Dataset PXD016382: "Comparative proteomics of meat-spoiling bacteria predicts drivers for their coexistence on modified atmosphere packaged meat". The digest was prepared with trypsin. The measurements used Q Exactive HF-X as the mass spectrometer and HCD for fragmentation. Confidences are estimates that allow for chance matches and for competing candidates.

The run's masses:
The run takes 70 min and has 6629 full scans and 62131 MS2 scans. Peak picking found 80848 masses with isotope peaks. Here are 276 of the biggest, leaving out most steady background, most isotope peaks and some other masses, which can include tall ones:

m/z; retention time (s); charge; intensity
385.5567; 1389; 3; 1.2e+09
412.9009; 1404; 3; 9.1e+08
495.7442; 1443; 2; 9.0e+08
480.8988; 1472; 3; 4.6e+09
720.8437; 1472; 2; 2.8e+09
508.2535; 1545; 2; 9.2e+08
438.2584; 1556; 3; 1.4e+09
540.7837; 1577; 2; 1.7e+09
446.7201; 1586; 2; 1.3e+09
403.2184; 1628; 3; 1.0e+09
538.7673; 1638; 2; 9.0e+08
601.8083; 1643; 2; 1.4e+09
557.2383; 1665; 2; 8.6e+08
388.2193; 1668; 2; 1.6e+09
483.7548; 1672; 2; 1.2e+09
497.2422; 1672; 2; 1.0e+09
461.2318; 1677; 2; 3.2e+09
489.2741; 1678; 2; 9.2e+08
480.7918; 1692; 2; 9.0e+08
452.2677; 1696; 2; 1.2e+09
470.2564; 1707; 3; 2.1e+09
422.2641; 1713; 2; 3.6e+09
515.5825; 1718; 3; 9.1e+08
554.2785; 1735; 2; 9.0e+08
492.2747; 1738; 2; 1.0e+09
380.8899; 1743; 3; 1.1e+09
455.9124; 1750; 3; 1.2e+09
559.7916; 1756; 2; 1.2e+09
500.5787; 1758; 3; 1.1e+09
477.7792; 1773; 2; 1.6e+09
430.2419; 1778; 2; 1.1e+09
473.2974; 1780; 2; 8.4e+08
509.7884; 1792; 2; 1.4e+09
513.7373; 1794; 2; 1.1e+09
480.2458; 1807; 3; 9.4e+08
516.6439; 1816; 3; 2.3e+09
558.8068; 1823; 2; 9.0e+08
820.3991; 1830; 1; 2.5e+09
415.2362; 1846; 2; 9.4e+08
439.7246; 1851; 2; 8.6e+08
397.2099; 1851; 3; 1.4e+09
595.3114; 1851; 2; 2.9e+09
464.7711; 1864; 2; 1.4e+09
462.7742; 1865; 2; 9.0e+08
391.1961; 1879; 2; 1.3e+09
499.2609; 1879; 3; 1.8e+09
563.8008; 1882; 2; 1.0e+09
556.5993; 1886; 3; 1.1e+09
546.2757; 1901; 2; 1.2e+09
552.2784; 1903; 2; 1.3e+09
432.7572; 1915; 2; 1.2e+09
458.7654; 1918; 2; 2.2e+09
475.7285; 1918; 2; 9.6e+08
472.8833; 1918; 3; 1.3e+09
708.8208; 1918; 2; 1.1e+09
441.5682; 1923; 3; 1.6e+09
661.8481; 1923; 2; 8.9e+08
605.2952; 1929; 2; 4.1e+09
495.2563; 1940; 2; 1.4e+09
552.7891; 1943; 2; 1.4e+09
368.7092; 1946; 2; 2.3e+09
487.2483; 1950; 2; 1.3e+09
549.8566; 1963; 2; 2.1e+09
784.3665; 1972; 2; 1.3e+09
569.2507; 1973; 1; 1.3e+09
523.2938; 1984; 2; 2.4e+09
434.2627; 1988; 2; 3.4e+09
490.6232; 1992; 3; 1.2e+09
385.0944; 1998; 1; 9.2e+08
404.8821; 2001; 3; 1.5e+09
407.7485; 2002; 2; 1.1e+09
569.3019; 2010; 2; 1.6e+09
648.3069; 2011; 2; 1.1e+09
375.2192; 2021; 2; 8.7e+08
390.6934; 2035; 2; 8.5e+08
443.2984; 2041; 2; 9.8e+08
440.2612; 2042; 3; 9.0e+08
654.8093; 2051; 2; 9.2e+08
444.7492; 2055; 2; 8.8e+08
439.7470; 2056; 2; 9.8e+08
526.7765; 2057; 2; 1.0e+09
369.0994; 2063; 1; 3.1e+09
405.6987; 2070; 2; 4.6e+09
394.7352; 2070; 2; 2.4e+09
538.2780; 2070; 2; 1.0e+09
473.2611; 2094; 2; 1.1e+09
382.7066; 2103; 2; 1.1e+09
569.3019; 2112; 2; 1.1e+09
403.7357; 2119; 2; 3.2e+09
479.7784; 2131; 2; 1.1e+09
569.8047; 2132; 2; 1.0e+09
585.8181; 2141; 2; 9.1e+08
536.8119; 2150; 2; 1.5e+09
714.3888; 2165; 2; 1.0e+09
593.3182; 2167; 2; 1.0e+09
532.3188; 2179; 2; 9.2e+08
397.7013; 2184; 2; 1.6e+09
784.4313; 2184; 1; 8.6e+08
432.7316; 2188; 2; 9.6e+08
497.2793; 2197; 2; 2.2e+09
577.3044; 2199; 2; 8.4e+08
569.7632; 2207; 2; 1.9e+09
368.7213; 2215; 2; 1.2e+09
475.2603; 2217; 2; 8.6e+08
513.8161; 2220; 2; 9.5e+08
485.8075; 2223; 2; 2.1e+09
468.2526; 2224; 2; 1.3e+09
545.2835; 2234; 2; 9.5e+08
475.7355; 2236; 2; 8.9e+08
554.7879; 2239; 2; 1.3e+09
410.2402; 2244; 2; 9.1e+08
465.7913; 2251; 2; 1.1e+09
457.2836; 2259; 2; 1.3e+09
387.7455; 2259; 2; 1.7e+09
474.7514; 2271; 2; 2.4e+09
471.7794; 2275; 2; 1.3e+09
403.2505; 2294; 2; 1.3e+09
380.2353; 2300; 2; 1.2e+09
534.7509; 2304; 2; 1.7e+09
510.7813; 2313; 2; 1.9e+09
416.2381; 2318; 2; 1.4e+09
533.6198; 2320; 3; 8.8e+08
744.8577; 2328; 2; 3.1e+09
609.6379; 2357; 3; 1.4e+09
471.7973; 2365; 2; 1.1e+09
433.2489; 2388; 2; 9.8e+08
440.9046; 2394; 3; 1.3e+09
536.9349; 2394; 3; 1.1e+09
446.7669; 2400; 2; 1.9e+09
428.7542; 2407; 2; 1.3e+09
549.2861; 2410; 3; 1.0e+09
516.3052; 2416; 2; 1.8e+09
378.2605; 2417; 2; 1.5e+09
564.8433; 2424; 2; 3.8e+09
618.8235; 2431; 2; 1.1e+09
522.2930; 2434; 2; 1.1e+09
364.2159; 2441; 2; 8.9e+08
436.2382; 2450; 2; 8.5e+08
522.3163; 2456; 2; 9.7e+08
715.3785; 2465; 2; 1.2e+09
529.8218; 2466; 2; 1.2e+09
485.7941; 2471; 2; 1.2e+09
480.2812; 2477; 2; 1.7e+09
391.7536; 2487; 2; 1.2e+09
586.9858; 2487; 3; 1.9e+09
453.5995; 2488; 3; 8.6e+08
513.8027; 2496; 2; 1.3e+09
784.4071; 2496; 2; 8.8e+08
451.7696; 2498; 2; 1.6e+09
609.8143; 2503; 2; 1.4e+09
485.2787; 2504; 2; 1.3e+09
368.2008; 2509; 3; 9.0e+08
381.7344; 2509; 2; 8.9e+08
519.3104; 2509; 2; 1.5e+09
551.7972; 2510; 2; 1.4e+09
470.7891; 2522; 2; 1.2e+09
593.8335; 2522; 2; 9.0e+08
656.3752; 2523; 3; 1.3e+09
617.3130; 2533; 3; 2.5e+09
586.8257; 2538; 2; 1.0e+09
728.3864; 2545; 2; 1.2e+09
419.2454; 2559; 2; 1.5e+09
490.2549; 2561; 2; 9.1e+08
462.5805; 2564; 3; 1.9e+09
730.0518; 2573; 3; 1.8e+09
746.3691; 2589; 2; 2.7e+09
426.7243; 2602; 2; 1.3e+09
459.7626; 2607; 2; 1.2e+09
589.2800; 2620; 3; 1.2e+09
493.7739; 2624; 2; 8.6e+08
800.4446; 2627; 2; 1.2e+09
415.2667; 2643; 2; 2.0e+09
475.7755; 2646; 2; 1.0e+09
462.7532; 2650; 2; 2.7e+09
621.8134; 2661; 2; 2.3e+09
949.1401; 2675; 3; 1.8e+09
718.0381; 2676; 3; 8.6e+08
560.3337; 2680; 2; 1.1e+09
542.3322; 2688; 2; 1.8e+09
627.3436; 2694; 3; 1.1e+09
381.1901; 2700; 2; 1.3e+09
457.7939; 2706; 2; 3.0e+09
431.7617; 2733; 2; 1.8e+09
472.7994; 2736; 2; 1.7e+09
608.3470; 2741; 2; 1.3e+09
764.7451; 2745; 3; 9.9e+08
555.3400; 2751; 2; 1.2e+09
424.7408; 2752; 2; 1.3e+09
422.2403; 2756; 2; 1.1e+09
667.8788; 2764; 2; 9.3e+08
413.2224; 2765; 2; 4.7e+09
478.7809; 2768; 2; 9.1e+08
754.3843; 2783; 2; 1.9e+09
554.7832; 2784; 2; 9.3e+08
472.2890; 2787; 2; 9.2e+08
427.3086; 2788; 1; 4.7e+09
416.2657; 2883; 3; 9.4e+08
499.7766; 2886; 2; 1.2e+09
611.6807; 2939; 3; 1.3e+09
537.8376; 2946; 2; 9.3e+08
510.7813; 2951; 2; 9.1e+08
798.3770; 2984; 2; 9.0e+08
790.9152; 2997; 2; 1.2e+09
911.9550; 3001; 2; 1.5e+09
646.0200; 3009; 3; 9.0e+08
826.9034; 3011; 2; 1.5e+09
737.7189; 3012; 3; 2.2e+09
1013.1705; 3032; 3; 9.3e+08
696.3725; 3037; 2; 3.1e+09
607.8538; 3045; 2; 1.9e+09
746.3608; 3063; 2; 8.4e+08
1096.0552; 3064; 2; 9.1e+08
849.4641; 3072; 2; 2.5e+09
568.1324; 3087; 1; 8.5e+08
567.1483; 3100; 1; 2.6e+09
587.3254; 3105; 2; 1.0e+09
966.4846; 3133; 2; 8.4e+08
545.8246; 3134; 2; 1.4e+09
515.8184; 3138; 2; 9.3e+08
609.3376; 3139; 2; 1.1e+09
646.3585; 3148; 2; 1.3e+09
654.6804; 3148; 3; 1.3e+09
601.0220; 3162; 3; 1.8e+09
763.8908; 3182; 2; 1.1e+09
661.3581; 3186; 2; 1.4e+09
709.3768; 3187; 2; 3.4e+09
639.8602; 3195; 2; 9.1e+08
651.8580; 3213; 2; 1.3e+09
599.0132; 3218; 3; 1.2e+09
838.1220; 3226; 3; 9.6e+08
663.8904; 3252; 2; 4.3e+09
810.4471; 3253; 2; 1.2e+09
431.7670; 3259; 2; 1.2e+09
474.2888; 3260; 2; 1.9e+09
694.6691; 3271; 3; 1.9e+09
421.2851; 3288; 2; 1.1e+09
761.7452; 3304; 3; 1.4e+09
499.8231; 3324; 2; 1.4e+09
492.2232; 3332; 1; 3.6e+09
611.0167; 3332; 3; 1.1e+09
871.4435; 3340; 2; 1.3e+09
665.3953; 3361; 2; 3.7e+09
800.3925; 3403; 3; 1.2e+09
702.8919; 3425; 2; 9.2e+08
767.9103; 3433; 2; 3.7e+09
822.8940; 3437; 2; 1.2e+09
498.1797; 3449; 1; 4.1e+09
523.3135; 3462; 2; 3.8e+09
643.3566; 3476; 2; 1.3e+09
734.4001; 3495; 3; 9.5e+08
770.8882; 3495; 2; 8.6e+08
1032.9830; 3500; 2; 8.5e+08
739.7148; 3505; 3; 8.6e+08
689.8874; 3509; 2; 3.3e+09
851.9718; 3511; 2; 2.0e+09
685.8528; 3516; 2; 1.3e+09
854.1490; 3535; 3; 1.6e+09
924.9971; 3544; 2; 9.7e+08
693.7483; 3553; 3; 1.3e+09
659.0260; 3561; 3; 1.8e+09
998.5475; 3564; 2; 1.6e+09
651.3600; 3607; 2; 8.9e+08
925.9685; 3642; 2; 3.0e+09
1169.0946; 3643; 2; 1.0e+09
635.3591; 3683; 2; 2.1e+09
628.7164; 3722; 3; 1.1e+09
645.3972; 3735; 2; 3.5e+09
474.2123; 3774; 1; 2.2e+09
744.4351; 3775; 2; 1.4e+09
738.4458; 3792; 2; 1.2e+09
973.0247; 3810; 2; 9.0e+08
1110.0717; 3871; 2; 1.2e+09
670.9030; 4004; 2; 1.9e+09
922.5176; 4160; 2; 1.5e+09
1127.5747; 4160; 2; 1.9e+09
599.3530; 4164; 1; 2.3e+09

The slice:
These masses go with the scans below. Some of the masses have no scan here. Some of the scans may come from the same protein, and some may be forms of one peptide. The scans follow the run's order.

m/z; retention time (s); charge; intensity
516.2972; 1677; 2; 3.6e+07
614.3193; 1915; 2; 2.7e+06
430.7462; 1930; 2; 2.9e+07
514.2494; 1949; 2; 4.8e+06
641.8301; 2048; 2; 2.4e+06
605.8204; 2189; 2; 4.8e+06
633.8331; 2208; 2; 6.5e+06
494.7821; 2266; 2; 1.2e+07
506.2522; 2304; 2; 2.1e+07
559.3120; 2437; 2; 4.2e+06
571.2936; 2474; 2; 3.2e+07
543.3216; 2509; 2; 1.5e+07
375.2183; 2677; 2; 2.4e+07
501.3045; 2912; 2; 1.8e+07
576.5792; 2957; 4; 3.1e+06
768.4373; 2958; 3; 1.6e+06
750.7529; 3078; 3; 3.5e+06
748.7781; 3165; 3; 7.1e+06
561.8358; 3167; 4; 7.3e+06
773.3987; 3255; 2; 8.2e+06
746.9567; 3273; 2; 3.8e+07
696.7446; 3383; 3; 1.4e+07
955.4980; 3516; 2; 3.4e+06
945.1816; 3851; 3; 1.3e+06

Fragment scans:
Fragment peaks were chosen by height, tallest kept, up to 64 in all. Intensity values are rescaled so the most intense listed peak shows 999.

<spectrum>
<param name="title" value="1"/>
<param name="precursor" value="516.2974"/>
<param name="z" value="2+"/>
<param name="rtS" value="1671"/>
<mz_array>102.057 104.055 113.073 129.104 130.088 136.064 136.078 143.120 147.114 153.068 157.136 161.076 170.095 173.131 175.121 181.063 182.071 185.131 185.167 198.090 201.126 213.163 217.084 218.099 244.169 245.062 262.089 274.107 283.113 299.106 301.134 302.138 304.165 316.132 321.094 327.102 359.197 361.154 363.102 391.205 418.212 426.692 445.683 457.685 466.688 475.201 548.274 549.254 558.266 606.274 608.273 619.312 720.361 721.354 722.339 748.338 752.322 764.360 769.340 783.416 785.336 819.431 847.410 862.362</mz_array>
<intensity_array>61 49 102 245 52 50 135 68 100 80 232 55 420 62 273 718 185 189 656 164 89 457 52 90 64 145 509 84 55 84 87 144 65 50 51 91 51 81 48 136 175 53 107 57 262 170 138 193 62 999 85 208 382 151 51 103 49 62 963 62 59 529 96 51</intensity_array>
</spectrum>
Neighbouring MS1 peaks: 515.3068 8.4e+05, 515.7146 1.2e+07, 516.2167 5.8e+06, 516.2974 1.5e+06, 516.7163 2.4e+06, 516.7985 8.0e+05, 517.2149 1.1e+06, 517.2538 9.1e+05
Assignment: VIVTAGSQEK (confident, 99%)
Protein: NAD(P)H-quinone oxidoreductase (RAK27_10865, A0AAW9K3Q0)
Peak labels: 102.057 = Imm-E, 129.104 = y1-H2O, 130.088 = y1-NH3, 147.114 = y1, 185.167 = a2, 213.163 = b2, 548.274 = y5, 619.312 = y6, 720.361 = y7, 819.431 = y8
Another precursor seems to contribute: NM(ox)YGMNER, 2+, precursor 515.71. Ions: 175.121 = y1, 262.089 = b2, 304.165 = y2, 418.212 = y3, 549.254 = y4, 606.274 = y5, 769.340 = y6

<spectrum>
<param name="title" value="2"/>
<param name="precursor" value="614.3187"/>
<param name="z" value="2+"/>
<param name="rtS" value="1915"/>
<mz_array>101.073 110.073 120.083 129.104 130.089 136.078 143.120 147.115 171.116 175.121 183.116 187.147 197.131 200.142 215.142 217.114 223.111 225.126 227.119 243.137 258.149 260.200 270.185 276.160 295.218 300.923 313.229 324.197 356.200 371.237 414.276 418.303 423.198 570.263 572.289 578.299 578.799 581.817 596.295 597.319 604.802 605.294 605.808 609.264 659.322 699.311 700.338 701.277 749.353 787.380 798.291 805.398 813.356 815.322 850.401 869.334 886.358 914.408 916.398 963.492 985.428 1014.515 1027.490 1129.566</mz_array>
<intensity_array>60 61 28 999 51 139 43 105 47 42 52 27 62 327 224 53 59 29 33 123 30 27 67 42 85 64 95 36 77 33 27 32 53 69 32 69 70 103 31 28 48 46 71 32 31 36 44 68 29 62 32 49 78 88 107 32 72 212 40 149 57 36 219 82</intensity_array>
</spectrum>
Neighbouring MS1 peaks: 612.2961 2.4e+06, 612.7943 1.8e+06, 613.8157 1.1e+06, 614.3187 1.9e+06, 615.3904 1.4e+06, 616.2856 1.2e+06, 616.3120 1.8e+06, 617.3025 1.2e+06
Assignment: AKLTNEFM(ox)EK via the M+1 peak (confident, 99%)
Protein: NAD(P)H-quinone oxidoreductase (RAK27_10865, A0AAW9K3Q0)
Peak labels: 120.083 = Imm-F, 129.104 = y1-H2O, 130.089 = y1-NH3, 147.115 = y1, 183.116 = b2-NH3, 200.142 = b2, 258.149 = y2-H2O, 276.160 = y2, 295.218 = b3-H2O, 313.229 = b3, 414.276 = b4, 423.198 = y3, 570.263 = y4, 578.299 = y9++, 578.799 = y9++ 13C, 581.817 = precursor-CH4SO++, 699.311 = y5, 749.353 = y6-CH4SO, 813.356 = y6, 850.401 = y7-CH4SO, 914.408 = y7, 963.492 = y8-CH4SO, 1027.490 = y8

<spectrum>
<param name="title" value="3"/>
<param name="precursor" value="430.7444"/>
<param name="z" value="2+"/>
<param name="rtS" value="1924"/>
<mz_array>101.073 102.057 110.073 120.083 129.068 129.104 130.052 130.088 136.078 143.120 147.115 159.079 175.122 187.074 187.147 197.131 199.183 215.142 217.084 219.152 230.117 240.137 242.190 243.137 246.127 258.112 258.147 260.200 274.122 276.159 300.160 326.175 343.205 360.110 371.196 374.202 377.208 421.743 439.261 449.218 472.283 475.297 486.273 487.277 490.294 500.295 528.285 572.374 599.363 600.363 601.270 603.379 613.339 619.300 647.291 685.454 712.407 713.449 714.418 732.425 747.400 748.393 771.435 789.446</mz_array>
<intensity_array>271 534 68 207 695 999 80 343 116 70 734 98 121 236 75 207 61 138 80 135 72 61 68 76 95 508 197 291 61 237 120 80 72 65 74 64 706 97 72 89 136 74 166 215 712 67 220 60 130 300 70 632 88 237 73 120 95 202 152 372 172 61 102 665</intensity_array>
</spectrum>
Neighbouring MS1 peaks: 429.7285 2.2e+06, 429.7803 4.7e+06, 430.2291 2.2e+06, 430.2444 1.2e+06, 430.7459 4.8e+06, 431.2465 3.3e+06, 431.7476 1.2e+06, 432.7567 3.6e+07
Assignment: AGEILTEK (confident, 99%)
Protein: Malonyl CoA-acyl carrier protein transacylase (fabD, A0AAW9K019)
Peak labels: 101.073 = a2, 102.057 = Imm-E, 129.068 = b2, 129.104 = y1-H2O, 130.088 = y1-NH3, 147.115 = y1, 159.079 = GE-CO internal, 187.074 = GE internal, 187.147 = LT-CO internal, 197.131 = LT-H2O internal, 215.142 = LT internal, 230.117 = a3, 243.137 = EI internal, 258.112 = b3, 258.147 = y2-H2O, 276.159 = y2, 300.160 = GEI internal, 343.205 = a4, 371.196 = b4, 377.208 = y3, 421.743 = precursor-H2O++, 472.283 = y4-H2O, 490.294 = y4, 603.379 = y5, 714.418 = y6-H2O, 732.425 = y6, 771.435 = y7-H2O, 789.446 = y7

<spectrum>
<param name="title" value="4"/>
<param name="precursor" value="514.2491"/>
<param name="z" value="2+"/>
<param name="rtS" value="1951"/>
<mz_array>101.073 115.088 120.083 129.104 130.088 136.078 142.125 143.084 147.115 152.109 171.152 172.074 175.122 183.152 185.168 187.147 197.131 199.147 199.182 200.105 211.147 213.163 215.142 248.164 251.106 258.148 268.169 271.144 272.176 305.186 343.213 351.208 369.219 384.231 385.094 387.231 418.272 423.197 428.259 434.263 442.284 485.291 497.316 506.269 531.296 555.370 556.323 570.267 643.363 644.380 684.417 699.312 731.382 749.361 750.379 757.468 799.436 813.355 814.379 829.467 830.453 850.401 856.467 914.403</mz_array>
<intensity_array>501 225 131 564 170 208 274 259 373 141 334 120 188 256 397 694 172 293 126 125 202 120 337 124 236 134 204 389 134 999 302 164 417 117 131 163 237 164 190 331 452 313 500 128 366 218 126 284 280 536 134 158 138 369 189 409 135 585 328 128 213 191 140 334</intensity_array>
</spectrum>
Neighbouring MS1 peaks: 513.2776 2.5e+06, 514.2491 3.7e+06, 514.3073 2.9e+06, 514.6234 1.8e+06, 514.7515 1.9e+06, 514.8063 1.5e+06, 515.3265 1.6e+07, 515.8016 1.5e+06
Assignment: LTNEFM(ox)EK (confident, 99%)
Protein: NAD(P)H-quinone oxidoreductase (RAK27_10865, A0AAW9K3Q0)
Peak labels: 120.083 = Imm-F, 129.104 = y1-H2O, 130.088 = y1-NH3, 147.115 = y1, 187.147 = a2, 197.131 = b2-H2O, 215.142 = b2, 258.148 = y2-H2O, 423.197 = y3, 506.269 = y4-CH4SO, 570.267 = y4, 699.312 = y5, 749.361 = y6-CH4SO, 813.355 = y6, 850.401 = y7-CH4SO, 914.403 = y7

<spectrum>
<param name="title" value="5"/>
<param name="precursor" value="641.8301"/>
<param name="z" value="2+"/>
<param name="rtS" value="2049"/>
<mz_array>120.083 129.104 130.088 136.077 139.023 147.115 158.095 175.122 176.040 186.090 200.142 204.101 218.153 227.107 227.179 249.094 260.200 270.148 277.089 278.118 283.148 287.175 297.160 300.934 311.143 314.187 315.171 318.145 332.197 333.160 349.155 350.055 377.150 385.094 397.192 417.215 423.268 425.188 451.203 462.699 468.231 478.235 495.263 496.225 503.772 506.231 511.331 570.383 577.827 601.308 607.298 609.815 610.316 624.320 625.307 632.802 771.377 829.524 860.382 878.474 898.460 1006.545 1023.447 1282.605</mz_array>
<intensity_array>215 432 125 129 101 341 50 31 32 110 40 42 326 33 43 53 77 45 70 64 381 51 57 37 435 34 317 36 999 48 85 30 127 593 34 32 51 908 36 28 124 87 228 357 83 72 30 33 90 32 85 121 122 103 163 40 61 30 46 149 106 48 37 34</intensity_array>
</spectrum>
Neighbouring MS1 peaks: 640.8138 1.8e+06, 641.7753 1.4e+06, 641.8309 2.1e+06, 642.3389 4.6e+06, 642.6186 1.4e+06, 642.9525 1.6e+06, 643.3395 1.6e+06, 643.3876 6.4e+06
Assignment: M(ox)EKPGSYDVLK (probable, 90%)
Protein: NAD(P)H-quinone oxidoreductase (RAK27_10865, A0AAW9K3Q0)
Peak labels: 129.104 = y1-H2O, 130.088 = y1-NH3, 136.077 = Imm-Y, 147.115 = y1, 249.094 = a2, 260.200 = y2, 277.089 = b2, 462.699 = b8++, 495.263 = b5-CH4SO, 878.474 = y8

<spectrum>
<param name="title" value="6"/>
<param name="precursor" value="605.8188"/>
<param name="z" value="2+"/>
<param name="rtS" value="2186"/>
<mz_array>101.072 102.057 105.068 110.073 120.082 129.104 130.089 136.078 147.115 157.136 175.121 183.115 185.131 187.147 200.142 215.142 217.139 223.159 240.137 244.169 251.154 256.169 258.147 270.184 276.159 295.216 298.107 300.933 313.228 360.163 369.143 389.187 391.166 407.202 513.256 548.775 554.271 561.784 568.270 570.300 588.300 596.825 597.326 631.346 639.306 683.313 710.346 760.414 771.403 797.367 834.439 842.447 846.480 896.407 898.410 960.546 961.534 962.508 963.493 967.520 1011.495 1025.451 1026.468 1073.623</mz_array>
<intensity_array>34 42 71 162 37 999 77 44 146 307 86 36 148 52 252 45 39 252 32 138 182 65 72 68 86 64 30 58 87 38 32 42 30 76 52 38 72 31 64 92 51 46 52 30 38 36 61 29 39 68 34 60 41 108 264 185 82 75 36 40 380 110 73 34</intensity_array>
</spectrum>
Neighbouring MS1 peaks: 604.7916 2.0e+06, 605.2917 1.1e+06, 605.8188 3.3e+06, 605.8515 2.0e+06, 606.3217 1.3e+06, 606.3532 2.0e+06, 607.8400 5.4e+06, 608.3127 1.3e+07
Assignment: AKLTNEFMEK (confident, 99%)
Protein: NAD(P)H-quinone oxidoreductase (RAK27_10865, A0AAW9K3Q0)
Peak labels: 102.057 = Imm-E, 120.082 = Imm-F, 129.104 = y1-H2O, 130.089 = y1-NH3, 147.115 = y1, 183.115 = b2-NH3, 200.142 = b2, 258.147 = y2-H2O, 276.159 = y2, 295.216 = b3-H2O, 313.228 = b3, 389.187 = y3-H2O, 391.166 = NEF internal, 407.202 = y3, 554.271 = y4, 561.784 = y9-NH3++, 570.300 = y9++, 683.313 = y5, 797.367 = y6, 898.410 = y7, 1011.495 = y8

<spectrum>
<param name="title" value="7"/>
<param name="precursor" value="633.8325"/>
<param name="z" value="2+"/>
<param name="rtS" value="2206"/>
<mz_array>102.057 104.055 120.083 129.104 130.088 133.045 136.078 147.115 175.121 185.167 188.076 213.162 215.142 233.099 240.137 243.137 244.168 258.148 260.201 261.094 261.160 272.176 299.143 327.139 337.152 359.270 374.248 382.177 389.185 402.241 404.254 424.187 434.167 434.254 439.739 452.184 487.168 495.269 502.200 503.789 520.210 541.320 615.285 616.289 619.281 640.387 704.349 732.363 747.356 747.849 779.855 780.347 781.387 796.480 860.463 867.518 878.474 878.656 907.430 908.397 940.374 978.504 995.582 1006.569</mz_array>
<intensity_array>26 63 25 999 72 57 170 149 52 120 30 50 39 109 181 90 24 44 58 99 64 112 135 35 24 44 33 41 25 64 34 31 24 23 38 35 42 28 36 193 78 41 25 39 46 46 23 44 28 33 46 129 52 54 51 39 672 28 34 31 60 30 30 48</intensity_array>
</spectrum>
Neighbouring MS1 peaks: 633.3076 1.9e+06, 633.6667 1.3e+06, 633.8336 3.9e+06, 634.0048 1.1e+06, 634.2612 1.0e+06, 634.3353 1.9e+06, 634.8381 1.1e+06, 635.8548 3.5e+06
Relative to scan 5, this peptide measures about 16.00 Da lighter. Recurring here: that scan's y1, y2 and y8. Shifted by that mass: that scan's b2 to 261.094.
Assignment: MEKPGSYDVLK (confident, 99%)
Protein: NAD(P)H-quinone oxidoreductase (RAK27_10865, A0AAW9K3Q0)
Peak labels: 102.057 = Imm-E, 104.055 = Imm-M, 129.104 = y1-H2O, 130.088 = y1-NH3, 136.078 = Imm-Y, 147.115 = y1, 233.099 = a2, 260.201 = y2, 261.094 = b2, 359.270 = y3, 439.739 = y8++, 503.789 = y9++, 520.210 = PGSYD internal, 619.281 = PGSYDV internal, 860.463 = y8-H2O, 878.474 = y8, 908.397 = b8, 1006.569 = y9
Another precursor seems to contribute: IVEM(ox)QSEAGAAGVVHGSLK, 3+, precursor 633.67. Ions: 213.162 = b2, 404.254 = y4, 541.320 = y5, 640.387 = y6, 796.480 = y8, 867.518 = y9, 995.582 = y11

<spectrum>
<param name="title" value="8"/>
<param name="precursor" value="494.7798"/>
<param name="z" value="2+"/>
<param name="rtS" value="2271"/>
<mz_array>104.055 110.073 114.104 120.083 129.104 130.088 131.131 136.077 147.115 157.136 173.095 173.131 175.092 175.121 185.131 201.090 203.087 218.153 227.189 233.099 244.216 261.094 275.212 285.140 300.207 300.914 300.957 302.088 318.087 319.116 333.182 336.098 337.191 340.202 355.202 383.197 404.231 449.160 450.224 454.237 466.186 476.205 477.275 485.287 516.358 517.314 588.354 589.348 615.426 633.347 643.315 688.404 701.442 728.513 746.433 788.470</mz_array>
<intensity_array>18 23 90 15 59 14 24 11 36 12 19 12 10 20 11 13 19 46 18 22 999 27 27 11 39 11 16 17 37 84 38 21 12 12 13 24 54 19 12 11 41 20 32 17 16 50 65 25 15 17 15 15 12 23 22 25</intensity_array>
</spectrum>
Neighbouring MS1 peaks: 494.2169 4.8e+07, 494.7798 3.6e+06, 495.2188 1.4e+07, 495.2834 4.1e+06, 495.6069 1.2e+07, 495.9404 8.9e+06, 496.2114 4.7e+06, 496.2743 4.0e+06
Assignment: EASLALGATR (probable, 90%)
Protein: Phosphate transport system permease protein (pstC, A0AAW9K1V0)
Peak labels: 173.095 = a2, 175.121 = y1, 201.090 = b2, 383.197 = b4-H2O, 404.231 = y4, 454.237 = b5-H2O, 517.314 = y5, 588.354 = y6, 701.442 = y7, 788.470 = y8

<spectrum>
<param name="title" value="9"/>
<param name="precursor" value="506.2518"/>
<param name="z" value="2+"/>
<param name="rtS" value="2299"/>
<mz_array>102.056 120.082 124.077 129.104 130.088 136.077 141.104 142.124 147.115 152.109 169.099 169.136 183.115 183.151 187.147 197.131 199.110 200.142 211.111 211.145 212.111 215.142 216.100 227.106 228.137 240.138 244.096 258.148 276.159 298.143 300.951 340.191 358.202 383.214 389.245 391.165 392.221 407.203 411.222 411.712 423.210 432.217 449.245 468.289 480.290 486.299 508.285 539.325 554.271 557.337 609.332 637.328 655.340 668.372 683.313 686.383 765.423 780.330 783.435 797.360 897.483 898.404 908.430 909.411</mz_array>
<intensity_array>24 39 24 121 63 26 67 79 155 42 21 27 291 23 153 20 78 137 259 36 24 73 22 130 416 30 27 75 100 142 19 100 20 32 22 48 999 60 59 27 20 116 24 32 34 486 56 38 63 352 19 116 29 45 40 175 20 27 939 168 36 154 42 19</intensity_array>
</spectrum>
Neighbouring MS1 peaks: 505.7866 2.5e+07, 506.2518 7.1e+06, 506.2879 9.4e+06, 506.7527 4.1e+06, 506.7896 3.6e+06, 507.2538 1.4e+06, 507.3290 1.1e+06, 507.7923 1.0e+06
Compared with scan 4, the neutral mass is about 15.99 Da lighter. Shared peaks include that scan's b2 and y1. Moved by the same mass: that scan's y3 to 407.203, y4 to 554.271, y5 to 683.313, y6 to 797.360, y7 to 898.404.
Assignment: LTNEFMEK (confident, 99%)
Protein: NAD(P)H-quinone oxidoreductase (RAK27_10865, A0AAW9K3Q0)
Peak labels: 102.056 = Imm-E, 120.082 = Imm-F, 129.104 = y1-H2O, 130.088 = y1-NH3, 147.115 = y1, 187.147 = a2, 197.131 = b2-H2O, 215.142 = b2, 258.148 = y2-H2O, 276.159 = y2, 407.203 = y3, 554.271 = y4, 683.313 = y5, 780.330 = y6-NH3, 797.360 = y6, 898.404 = y7
Another precursor seems to contribute: INPEAPLEK, 2+, precursor 505.79. Ions: 228.137 = b2, 389.245 = y3, 486.299 = y4, 557.337 = y5, 686.383 = y6, 783.435 = y7, 897.483 = y8

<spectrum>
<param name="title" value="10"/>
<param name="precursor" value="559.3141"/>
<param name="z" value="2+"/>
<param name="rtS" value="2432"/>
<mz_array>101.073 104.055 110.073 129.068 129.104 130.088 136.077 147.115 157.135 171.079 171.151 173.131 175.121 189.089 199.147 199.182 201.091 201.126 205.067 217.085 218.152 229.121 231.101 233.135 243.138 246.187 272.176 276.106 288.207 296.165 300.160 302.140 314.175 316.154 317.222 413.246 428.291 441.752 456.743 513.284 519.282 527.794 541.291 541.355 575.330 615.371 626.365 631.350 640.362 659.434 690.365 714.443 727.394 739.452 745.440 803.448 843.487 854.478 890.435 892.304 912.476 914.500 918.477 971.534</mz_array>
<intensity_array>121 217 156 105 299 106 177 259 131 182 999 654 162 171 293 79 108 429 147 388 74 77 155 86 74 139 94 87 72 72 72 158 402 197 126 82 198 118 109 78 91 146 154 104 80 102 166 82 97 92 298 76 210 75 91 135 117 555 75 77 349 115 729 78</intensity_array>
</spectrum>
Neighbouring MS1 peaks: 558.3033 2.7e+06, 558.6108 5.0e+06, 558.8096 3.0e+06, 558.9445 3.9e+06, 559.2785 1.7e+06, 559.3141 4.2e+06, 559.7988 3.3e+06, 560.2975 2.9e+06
Assignment: VVDIDM(ox)PIAK via the M+1 peak (confident, 99%)
Protein: NAD(P)H-quinone oxidoreductase (RAK27_10865, A0AAW9K3Q0)
Peak labels: 104.055 = Imm-M, 129.104 = y1-H2O, 130.088 = y1-NH3, 147.115 = y1, 171.151 = a2, 199.147 = b2, 201.126 = y2-NH3, 218.152 = y2, 296.165 = b3-H2O, 314.175 = b3, 428.291 = y4, 575.330 = y5, 690.365 = y6, 803.448 = y7, 854.478 = y8-CH4SO, 918.477 = y8

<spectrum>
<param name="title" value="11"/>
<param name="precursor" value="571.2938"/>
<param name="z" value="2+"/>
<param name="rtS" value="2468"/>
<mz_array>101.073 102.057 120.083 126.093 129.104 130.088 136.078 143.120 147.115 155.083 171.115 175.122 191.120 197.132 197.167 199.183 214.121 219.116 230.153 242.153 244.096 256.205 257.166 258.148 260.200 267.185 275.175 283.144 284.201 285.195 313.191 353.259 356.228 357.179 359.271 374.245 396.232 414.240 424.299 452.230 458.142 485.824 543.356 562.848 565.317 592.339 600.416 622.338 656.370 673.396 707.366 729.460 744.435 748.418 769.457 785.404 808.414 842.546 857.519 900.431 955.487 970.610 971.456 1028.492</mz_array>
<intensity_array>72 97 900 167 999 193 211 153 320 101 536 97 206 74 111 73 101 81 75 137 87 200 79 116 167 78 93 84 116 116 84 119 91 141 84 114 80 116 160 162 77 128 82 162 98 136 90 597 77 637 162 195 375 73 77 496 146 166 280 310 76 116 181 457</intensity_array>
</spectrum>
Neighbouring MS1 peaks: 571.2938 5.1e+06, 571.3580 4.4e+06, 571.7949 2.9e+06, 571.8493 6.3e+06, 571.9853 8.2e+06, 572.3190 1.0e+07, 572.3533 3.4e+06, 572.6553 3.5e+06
Assignment: LGADYGINYR (confident, 99%)
Protein: NAD(P)H-quinone oxidoreductase (RAK27_10865, A0AAW9K3Q0)
Peak labels: 136.078 = Imm-Y, 143.120 = a2, 171.115 = b2, 175.122 = y1, 242.153 = b3, 244.096 = GAD internal, 357.179 = b4, 452.230 = y3, 565.317 = y4, 622.338 = y5, 785.404 = y6, 900.431 = y7, 1028.492 = y9
Another precursor seems to contribute: GDKLELIVQK, 2+, precursor 571.85. Ions: 147.115 = y1, 275.175 = y2, 374.245 = y3, 414.240 = b4, 600.416 = y5, 656.370 = b6, 729.460 = y6, 769.457 = b7, 842.546 = y7

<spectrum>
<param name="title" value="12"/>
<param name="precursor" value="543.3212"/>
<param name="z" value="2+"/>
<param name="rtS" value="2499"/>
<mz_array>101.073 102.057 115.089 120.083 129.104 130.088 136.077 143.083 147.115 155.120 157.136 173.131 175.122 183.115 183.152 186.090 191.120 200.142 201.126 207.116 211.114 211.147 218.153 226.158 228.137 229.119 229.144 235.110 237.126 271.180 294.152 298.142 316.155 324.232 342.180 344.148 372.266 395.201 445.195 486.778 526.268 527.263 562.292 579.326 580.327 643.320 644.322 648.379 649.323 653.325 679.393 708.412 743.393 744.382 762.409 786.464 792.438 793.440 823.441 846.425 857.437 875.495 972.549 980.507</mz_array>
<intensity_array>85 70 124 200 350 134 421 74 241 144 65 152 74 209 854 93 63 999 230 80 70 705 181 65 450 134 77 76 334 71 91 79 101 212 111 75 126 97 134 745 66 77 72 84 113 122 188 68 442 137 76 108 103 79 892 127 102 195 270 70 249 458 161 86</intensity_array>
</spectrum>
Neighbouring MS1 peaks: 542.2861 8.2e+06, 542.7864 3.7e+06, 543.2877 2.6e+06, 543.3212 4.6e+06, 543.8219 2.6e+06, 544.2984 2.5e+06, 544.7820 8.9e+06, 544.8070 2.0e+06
Assignment: LPIISNTEAK (confident, 99%)
Protein: Malonyl CoA-acyl carrier protein transacylase (fabD, A0AAW9K019)
Peak labels: 102.057 = Imm-E, 129.104 = y1-H2O, 130.088 = y1-NH3, 147.115 = y1, 183.152 = a2, 200.142 = y2-H2O, 201.126 = y2-NH3, 211.147 = b2, 218.153 = y2, 324.232 = b3, 486.778 = y9++, 562.292 = y5, 649.323 = y6, 762.409 = y7, 875.495 = y8, 972.549 = y9

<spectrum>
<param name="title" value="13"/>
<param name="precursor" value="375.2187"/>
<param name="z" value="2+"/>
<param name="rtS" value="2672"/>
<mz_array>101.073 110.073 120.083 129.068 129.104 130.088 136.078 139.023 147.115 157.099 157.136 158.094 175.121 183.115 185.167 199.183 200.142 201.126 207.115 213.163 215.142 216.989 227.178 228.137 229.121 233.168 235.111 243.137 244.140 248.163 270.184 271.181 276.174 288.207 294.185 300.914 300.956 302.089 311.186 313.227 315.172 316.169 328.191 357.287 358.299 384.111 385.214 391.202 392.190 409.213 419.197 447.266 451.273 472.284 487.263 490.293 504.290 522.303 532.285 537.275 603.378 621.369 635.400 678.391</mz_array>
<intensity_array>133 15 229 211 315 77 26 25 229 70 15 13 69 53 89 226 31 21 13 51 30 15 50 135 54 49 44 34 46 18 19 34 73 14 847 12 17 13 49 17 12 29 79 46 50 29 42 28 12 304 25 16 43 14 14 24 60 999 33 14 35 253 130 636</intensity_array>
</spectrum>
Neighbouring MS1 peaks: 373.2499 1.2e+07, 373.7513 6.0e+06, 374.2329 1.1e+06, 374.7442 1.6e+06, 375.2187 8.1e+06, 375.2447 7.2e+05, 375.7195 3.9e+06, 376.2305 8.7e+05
Assignment: AGVLDFK (confident, 99%)
Protein: Malonyl CoA-acyl carrier protein transacylase (fabD, A0AAW9K019)
Peak labels: 101.073 = a2, 120.083 = Imm-F, 129.068 = b2, 129.104 = y1-H2O, 130.088 = y1-NH3, 147.115 = y1, 157.099 = GV internal, 185.167 = VL-CO internal, 200.142 = a3, 201.126 = LD-CO internal, 213.163 = VL internal, 228.137 = b3, 229.121 = LD internal, 270.184 = GVL internal, 276.174 = y2-H2O, 294.185 = y2, 311.186 = y5++, 328.191 = VLD internal, 385.214 = GVLD internal, 391.202 = y3-H2O, 392.190 = y3-NH3, 409.213 = y3, 504.290 = y4-H2O, 522.303 = y4, 621.369 = y5, 678.391 = y6

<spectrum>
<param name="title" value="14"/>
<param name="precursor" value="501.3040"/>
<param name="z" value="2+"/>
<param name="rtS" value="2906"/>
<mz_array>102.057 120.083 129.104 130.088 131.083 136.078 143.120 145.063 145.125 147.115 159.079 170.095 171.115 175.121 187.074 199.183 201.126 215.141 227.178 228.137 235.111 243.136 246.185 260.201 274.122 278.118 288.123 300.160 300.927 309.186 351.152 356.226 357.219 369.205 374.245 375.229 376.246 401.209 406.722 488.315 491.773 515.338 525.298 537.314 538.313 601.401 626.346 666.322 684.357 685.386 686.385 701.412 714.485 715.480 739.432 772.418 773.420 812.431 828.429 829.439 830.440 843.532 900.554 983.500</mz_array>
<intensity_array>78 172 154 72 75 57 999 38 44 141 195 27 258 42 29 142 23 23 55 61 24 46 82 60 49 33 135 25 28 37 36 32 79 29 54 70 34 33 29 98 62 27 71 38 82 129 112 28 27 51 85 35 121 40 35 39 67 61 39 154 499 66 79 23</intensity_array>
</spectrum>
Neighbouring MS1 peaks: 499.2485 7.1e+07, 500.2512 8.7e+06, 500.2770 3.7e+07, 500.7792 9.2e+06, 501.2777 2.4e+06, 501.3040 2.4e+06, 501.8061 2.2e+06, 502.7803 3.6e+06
Assignment: TGELLIEVK (confident, 99%)
Protein: NAD(P)H-quinone oxidoreductase (RAK27_10865, A0AAW9K3Q0)
Peak labels: 102.057 = Imm-E, 129.104 = y1-H2O, 130.088 = y1-NH3, 131.083 = a2, 147.115 = y1, 159.079 = b2, 246.185 = y2, 288.123 = b3, 300.160 = GEL internal, 356.226 = ELL internal, 357.219 = y3-H2O, 375.229 = y3, 401.209 = b4, 488.315 = y4, 601.401 = y5, 714.485 = y6, 843.532 = y7, 900.554 = y8
Another precursor seems to contribute: IIGSFDEITGVGHR, 3+, precursor 500.94. Ions: 175.121 = y1, 227.178 = b2, 369.205 = y3, 525.298 = y5, 626.346 = y6, 739.432 = y7, 983.500 = y9

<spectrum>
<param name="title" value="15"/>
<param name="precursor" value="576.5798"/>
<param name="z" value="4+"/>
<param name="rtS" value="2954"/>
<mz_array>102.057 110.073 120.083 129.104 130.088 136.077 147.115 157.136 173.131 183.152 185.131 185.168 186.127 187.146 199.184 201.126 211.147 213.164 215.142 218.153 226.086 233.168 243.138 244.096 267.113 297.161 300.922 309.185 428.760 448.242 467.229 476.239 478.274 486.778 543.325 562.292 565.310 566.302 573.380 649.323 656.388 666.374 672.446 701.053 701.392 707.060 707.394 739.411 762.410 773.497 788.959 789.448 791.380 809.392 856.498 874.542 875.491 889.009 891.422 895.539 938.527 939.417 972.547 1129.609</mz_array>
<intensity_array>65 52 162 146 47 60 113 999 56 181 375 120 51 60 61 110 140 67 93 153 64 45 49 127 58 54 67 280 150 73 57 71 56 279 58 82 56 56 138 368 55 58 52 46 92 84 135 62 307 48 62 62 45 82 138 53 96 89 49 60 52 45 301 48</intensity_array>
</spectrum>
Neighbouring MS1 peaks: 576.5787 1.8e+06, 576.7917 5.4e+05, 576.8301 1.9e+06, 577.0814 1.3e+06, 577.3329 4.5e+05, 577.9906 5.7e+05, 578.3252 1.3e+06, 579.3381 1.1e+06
Against scan 12, this peptide measures about 1217.66 Da heavier. Recurring here: that scan's y1, y2, y5, y6, y7, y8, y9 and y9++.
Assignment: ALENVSIHEPKLPIISNTEAK (confident, 99%)
Protein: Malonyl CoA-acyl carrier protein transacylase (fabD, A0AAW9K019)
Peak labels: 102.057 = Imm-E, 110.073 = Imm-H, 129.104 = y1-H2O, 130.088 = y1-NH3, 147.115 = y1, 157.136 = a2, 183.152 = LP-CO internal, 185.131 = b2, 201.126 = y2-NH3, 211.147 = LP internal, 215.142 = LE-CO internal, 218.153 = y2, 226.086 = EN-H2O internal, 243.138 = LE internal, 244.096 = EN internal, 267.113 = HE internal, 448.242 = y4, 467.229 = SIHE internal, 486.778 = y9++, 543.325 = y10++, 562.292 = y5, 649.323 = y6, 666.374 = b12++, 707.060 = y19+++, 707.394 = y19+++ 13C, 762.410 = y7, 875.491 = y8, 889.009 = y16++, 972.547 = y9

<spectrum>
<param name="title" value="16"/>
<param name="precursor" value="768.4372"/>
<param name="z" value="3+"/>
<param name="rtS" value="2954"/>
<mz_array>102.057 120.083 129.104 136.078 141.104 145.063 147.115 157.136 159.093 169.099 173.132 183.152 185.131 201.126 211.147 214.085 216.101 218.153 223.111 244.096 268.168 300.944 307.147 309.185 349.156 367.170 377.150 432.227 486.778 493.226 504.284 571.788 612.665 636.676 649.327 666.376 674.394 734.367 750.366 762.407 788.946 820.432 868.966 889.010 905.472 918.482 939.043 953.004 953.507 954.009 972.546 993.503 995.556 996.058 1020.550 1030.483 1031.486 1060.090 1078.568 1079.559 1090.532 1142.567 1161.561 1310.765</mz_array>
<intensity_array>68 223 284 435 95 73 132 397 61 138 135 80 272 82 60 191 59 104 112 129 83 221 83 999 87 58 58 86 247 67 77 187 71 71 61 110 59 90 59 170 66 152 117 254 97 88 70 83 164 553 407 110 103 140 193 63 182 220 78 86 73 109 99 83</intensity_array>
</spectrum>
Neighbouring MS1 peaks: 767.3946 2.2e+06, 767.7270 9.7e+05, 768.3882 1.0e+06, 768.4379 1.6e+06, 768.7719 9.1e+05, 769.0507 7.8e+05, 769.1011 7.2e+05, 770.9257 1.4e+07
The same neutral mass as scan 15, at another charge and at about the same time. The peaks in common include that scan's b12++, y1, y2, y6, y7, y9, y9++ and y16++.
Assignment: ALENVSIHEPKLPIISNTEAK (confident, 99%)
Protein: Malonyl CoA-acyl carrier protein transacylase (fabD, A0AAW9K019)
Peak labels: 102.057 = Imm-E, 129.104 = y1-H2O, 147.115 = y1, 157.136 = a2, 185.131 = b2, 201.126 = y2-NH3, 218.153 = y2, 486.778 = y9++, 649.327 = y6, 666.376 = b12++, 762.407 = y7, 788.946 = y14++, 889.010 = y16++, 972.546 = y9, 993.503 = b9, 995.556 = y18++, 996.058 = y18++ 13C, 1060.090 = y19++, 1310.765 = y12

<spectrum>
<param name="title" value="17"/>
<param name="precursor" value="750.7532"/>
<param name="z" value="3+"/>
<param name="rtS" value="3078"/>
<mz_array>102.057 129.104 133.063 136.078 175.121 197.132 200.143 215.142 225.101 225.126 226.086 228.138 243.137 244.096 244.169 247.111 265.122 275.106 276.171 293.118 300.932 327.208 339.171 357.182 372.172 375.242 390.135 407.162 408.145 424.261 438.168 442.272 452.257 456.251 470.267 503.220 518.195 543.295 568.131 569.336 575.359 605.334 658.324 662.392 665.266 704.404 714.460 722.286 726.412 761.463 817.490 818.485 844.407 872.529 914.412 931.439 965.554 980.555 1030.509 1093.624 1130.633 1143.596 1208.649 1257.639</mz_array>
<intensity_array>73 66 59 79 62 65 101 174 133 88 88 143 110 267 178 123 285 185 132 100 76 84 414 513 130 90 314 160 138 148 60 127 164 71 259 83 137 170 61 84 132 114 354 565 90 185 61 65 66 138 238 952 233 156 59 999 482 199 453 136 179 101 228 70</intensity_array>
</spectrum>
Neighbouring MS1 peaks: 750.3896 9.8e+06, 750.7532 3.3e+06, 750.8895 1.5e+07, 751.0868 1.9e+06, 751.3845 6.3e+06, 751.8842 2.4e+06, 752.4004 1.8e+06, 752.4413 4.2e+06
Assignment: ENETVLIHAGASGVGTAAIQLAK (possible, 60%); else none of these (possible, 40%)
Protein: NAD(P)H-quinone oxidoreductase (RAK27_10865, A0AAW9K3Q0), if the peptide is right
Peak labels: 102.057 = a1, 226.086 = b2-H2O, 244.096 = b2, 442.272 = y4-NH3, 714.460 = y7, 726.412 = y16++, 872.529 = y9

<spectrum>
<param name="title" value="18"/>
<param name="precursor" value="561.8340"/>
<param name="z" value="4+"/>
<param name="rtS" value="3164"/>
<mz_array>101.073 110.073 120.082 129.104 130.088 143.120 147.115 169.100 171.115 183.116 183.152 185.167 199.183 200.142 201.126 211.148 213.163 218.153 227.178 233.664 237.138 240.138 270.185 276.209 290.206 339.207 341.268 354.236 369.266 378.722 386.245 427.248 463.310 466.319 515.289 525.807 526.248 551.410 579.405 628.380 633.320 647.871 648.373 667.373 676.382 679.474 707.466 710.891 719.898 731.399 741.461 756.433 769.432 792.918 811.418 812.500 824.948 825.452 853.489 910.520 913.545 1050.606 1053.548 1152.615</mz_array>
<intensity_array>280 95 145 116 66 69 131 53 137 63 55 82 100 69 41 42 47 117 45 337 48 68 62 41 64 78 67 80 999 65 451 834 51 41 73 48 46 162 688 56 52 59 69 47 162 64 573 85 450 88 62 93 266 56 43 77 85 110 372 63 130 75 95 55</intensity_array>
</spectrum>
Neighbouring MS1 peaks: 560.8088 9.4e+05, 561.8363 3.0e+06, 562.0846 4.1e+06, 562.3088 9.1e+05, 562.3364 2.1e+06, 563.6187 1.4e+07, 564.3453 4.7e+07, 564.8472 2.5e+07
Assignment: RVIPLQVSGPFHTALLEPAAK (confident, 99%)
Protein: Malonyl CoA-acyl carrier protein transacylase (fabD, A0AAW9K019)
Peak labels: 101.073 = Imm-Q, 110.073 = Imm-H, 120.082 = Imm-F, 129.104 = y1-H2O, 130.088 = y1-NH3, 147.115 = y1, 169.100 = PA internal, 183.152 = IP-CO internal, 185.167 = VI-CO internal, 199.183 = LL-CO internal, 200.142 = y2-H2O, 201.126 = y2-NH3, 211.148 = IP internal, 213.163 = VI internal, 218.153 = y2, 227.178 = LL internal, 233.664 = b4++, 240.138 = PAA internal, 290.206 = b5++, 339.207 = PLQ internal, 341.268 = a3, 354.236 = b6++, 369.266 = b3, 386.245 = y4, 466.319 = b4, 515.289 = y5, 525.807 = y10++, 551.410 = a5, 579.405 = b5, 628.380 = y6, 647.871 = y12++, 648.373 = y12++ 13C, 667.373 = y13-H2O++, 676.382 = y13++, 679.474 = a6, 707.466 = b6, 710.891 = y14-H2O++, 719.898 = y14++, 741.461 = y7, 769.432 = y15++, 812.500 = y8, 824.948 = y16-NH3++, 825.452 = y16-NH3++ 13C, 913.545 = y9, 1050.606 = y10

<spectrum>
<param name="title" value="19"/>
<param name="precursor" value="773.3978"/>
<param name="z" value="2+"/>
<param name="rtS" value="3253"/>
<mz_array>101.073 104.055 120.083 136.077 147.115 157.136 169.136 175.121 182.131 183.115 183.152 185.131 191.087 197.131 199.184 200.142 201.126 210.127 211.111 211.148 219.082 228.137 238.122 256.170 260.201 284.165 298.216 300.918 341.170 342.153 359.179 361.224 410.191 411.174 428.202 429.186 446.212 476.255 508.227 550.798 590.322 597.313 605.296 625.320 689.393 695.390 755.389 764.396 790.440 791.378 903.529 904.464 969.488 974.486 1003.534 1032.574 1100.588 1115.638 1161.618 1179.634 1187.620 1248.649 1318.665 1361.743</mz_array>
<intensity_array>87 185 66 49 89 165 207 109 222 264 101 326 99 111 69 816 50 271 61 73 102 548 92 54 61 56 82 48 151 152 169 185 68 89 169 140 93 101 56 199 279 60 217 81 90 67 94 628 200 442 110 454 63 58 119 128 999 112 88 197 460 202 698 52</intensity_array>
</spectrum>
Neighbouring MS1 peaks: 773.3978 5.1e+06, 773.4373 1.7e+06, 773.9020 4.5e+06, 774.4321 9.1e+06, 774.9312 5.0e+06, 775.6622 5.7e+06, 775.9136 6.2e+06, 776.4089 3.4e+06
Assignment: QVMSPVLWEDSVR (confident, 99%)
Protein: Malonyl CoA-acyl carrier protein transacylase (fabD, A0AAW9K019)
Peak labels: 101.073 = a1, 104.055 = Imm-M, 169.136 = PV-CO internal, 175.121 = y1, 191.087 = MS-CO internal, 197.131 = PV internal, 200.142 = a2, 210.127 = b2-H2O, 211.111 = b2-NH3, 219.082 = MS internal, 228.137 = b2, 284.165 = SPV internal, 341.170 = b3-H2O, 342.153 = b3-NH3, 359.179 = b3, 361.224 = y3, 428.202 = b4-H2O, 429.186 = b4-NH3, 446.212 = b4, 476.255 = y4, 550.798 = y9++, 605.296 = y5, 764.396 = precursor-H2O++, 791.378 = y6, 904.464 = y7, 1003.534 = y8, 1100.588 = y9, 1187.620 = y10, 1318.665 = y11

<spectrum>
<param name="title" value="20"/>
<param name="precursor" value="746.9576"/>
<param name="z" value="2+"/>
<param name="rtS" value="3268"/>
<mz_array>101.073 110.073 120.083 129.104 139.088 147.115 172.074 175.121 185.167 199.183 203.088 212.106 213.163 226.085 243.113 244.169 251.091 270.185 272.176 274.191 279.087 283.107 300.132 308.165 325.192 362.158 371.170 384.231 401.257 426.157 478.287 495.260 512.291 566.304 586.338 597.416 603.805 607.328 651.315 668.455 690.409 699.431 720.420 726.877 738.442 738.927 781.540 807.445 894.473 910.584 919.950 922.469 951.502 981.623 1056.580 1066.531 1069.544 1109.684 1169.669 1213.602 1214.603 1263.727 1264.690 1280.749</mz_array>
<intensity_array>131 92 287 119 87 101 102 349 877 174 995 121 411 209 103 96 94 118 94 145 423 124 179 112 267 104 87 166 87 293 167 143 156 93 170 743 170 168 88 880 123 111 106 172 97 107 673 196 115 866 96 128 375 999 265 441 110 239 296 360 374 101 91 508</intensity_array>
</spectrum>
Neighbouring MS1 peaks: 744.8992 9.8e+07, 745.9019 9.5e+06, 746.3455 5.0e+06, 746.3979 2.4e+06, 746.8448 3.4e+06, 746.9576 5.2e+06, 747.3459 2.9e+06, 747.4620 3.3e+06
Assignment: VIGNQAEIAPLLVR (confident, 99%)
Protein: Malonyl CoA-acyl carrier protein transacylase (fabD, A0AAW9K019)
Peak labels: 101.073 = Imm-Q, 172.074 = GN internal, 175.121 = y1, 185.167 = a2, 213.163 = b2, 243.113 = NQ internal, 270.185 = b3, 274.191 = y2, 300.132 = GNQ internal, 371.170 = GNQA internal, 384.231 = b4, 495.260 = b5-NH3, 512.291 = b5, 566.304 = b6-NH3, 597.416 = y5, 668.455 = y6, 738.442 = precursor-NH3++, 781.540 = y7, 807.445 = b8-H2O, 910.584 = y8, 981.623 = y9, 1109.684 = y10, 1263.727 = y12-NH3, 1280.749 = y12
Another precursor seems to contribute: M(ox)MFDGSSIEGFVR, 2+, precursor 746.34. Ions: 279.087 = b2, 426.157 = b3, 478.287 = y4, 607.328 = y5, 951.502 = y9, 1066.531 = y10, 1213.602 = y11

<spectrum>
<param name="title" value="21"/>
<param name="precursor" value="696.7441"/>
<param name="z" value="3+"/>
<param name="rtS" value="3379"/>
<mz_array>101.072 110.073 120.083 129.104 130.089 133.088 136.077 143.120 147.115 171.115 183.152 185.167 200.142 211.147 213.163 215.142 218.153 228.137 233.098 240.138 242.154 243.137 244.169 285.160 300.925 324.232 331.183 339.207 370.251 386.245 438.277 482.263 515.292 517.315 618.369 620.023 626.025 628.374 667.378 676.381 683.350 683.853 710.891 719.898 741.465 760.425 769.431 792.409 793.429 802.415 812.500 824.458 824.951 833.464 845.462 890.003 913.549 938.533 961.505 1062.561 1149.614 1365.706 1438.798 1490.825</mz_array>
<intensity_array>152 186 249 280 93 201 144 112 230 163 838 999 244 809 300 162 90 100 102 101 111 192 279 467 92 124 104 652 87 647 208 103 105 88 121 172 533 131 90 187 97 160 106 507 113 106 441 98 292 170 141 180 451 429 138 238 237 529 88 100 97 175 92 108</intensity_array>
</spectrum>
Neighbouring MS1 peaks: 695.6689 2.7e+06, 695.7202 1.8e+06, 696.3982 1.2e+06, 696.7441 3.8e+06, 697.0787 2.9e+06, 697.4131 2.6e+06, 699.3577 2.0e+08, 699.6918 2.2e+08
Relative to scan 18, this peptide measures about 156.10 Da lighter. The peaks in common include that scan's y5, y6, y7, y8, y9, y13++, y14++ and y15++. Moved by the same mass: that scan's b3 to 213.163 (b2 here).
Assignment: VIPLQVSGPFHTALLEPAAK (confident, 99%)
Protein: Malonyl CoA-acyl carrier protein transacylase (fabD, A0AAW9K019)
Peak labels: 101.072 = Imm-Q, 110.073 = Imm-H, 120.083 = Imm-F, 129.104 = y1-H2O, 130.089 = y1-NH3, 147.115 = y1, 183.152 = IP-CO internal, 185.167 = a2, 200.142 = y2-H2O, 211.147 = IP internal, 213.163 = b2, 215.142 = LE-CO internal, 218.153 = y2, 228.137 = QV internal, 240.138 = PAA internal, 242.154 = LQ internal, 243.137 = LE internal, 324.232 = IPL internal, 339.207 = PLQ internal, 386.245 = y4, 438.277 = PLQV internal, 515.292 = y5, 626.025 = y18+++, 628.374 = y6, 667.378 = y13-H2O++, 676.381 = y13++, 710.891 = y14-H2O++, 719.898 = y14++, 741.465 = y7, 760.425 = y15-H2O++, 769.431 = y15++, 812.500 = y8, 824.458 = y16-H2O++, 824.951 = y16-NH3++, 833.464 = y16++, 890.003 = y17++, 913.549 = y9, 938.533 = y18++, 1438.798 = y14

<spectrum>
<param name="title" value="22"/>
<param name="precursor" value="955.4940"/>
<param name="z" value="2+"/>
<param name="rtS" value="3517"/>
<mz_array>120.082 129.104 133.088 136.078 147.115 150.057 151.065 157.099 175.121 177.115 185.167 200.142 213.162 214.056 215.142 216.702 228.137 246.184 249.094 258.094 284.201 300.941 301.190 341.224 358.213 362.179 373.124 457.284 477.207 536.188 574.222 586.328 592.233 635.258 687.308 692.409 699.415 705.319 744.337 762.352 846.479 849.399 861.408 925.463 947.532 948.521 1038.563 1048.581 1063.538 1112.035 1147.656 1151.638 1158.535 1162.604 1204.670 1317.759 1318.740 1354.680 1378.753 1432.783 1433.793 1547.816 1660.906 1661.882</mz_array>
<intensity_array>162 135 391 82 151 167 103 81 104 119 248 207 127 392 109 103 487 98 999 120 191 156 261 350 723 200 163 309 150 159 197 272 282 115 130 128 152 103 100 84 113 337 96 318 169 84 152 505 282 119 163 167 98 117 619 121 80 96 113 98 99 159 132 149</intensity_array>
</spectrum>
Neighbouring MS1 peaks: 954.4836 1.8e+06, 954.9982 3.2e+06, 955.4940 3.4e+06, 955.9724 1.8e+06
Assignment: TM(ox)IDDLGVTTFIEVGPGK via the M+1 peak (confident, 99%)
Protein: Malonyl CoA-acyl carrier protein transacylase (fabD, A0AAW9K019)
Peak labels: 120.082 = Imm-F, 129.104 = y1-H2O, 147.115 = y1, 157.099 = GV internal, 249.094 = b2, 301.190 = y3, 358.213 = y4, 362.179 = b3, 457.284 = y5, 477.207 = b4, 574.222 = b5-H2O, 586.328 = y6, 592.233 = b5, 687.308 = b6-H2O, 699.415 = y7, 705.319 = b6, 744.337 = b7-H2O, 762.352 = b7, 846.479 = y8, 861.408 = b8, 947.532 = y9, 1048.581 = y10, 1147.656 = y11, 1204.670 = y12, 1317.759 = y13, 1432.783 = y14, 1433.793 = y14 13C, 1547.816 = y15, 1660.906 = y16

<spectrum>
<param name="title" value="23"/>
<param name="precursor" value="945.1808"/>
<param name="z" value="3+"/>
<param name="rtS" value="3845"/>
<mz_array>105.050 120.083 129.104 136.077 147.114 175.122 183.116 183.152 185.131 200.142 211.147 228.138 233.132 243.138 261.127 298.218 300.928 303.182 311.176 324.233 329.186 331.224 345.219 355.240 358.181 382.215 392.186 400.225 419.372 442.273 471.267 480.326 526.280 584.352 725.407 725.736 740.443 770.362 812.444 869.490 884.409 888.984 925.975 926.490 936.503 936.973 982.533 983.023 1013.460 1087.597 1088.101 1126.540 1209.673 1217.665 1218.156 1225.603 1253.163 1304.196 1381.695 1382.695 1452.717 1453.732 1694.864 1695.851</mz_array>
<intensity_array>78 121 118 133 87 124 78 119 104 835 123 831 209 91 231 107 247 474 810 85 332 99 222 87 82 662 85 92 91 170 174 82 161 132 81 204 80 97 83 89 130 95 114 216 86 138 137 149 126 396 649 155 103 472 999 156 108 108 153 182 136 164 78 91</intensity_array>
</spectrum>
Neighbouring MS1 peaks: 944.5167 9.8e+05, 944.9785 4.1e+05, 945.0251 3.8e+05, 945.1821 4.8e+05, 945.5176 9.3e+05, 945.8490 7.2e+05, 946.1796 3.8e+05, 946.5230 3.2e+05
Assignment: NLTAPYPILGVEIAGVVIENHSQDQR (confident, 99%)
Protein: NAD(P)H-quinone oxidoreductase (RAK27_10865, A0AAW9K3Q0)
Peak labels: 136.077 = Imm-Y, 175.122 = y1, 183.152 = PI-CO internal, 185.131 = IA internal, 200.142 = a2, 211.147 = PI internal, 228.138 = b2, 233.132 = PY-CO internal, 243.138 = EI internal, 261.127 = PY internal, 303.182 = y2, 311.176 = b3-H2O, 324.233 = PIL internal, 329.186 = b3, 358.181 = PYP internal, 382.215 = b4-H2O, 400.225 = b4, 471.267 = PYPI internal, 480.326 = PILGV internal, 584.352 = PYPIL internal, 770.362 = y6, 884.409 = y7, 925.975 = y17++, 982.533 = y18++, 1013.460 = y8, 1087.597 = y20++, 1088.101 = y20++ 13C, 1126.540 = y9, 1217.665 = y22++, 1218.156 = y22++ 13C, 1225.603 = y10, 1253.163 = y23++, 1381.695 = y12, 1382.695 = y12 13C, 1452.717 = y13, 1453.732 = y13 13C, 1694.864 = y15

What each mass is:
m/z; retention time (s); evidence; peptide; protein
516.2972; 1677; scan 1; VIVTAGSQEK; NAD(P)H-quinone oxidoreductase (A0AAW9K3Q0)
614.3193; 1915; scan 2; AKLTNEFM(ox)EK via the M+1 peak; NAD(P)H-quinone oxidoreductase (A0AAW9K3Q0)
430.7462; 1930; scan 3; AGEILTEK; fabD
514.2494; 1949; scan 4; LTNEFM(ox)EK; NAD(P)H-quinone oxidoreductase (A0AAW9K3Q0)
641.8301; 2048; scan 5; M(ox)EKPGSYDVLK; NAD(P)H-quinone oxidoreductase (A0AAW9K3Q0)
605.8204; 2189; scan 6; AKLTNEFMEK; NAD(P)H-quinone oxidoreductase (A0AAW9K3Q0)
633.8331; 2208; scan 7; MEKPGSYDVLK; NAD(P)H-quinone oxidoreductase (A0AAW9K3Q0)
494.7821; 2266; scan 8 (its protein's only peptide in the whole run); EASLALGATR; pstC (rests on one peptide)
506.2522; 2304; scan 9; LTNEFMEK; NAD(P)H-quinone oxidoreductase (A0AAW9K3Q0)
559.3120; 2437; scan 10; VVDIDM(ox)PIAK via the M+1 peak; NAD(P)H-quinone oxidoreductase (A0AAW9K3Q0)
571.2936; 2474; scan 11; LGADYGINYR; NAD(P)H-quinone oxidoreductase (A0AAW9K3Q0)
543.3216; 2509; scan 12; LPIISNTEAK; fabD
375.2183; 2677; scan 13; AGVLDFK; fabD
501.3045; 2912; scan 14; TGELLIEVK; NAD(P)H-quinone oxidoreductase (A0AAW9K3Q0)
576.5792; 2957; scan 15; ALENVSIHEPKLPIISNTEAK; fabD
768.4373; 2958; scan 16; ALENVSIHEPKLPIISNTEAK; fabD
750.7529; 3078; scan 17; ENETVLIHAGASGVGTAAIQLAK (uncertain); NAD(P)H-quinone oxidoreductase (A0AAW9K3Q0), if the peptide is right
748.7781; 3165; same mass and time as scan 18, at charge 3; RVIPLQVSGPFHTALLEPAAK; fabD
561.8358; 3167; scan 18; RVIPLQVSGPFHTALLEPAAK; fabD
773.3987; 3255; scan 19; QVMSPVLWEDSVR; fabD
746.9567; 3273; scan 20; VIGNQAEIAPLLVR; fabD
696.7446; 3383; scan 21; VIPLQVSGPFHTALLEPAAK; fabD
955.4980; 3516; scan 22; TM(ox)IDDLGVTTFIEVGPGK via the M+1 peak; fabD
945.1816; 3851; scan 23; NLTAPYPILGVEIAGVVIENHSQDQR; NAD(P)H-quinone oxidoreductase (A0AAW9K3Q0)

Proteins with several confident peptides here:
- Scans 1, 2, 4, 5, 6, 7, 9, 10, 11, 14 and 23: 8 peptides of NAD(P)H-quinone oxidoreductase (RAK27_10865, A0AAW9K3Q0). These scans cover residues 6-35, 51-76, 166-175, 182-191 and 273-282 of its 326 residues. Scan 17 may belong here too.
- Scans 3, 12, 13, 15, 16, 18, 19, 20, 21 and 22: 9 peptides of Malonyl CoA-acyl carrier protein transacylase (fabD, A0AAW9K019). These scans cover residues 99-105, 176-183, 187-207 and 212-277 of its 311 residues.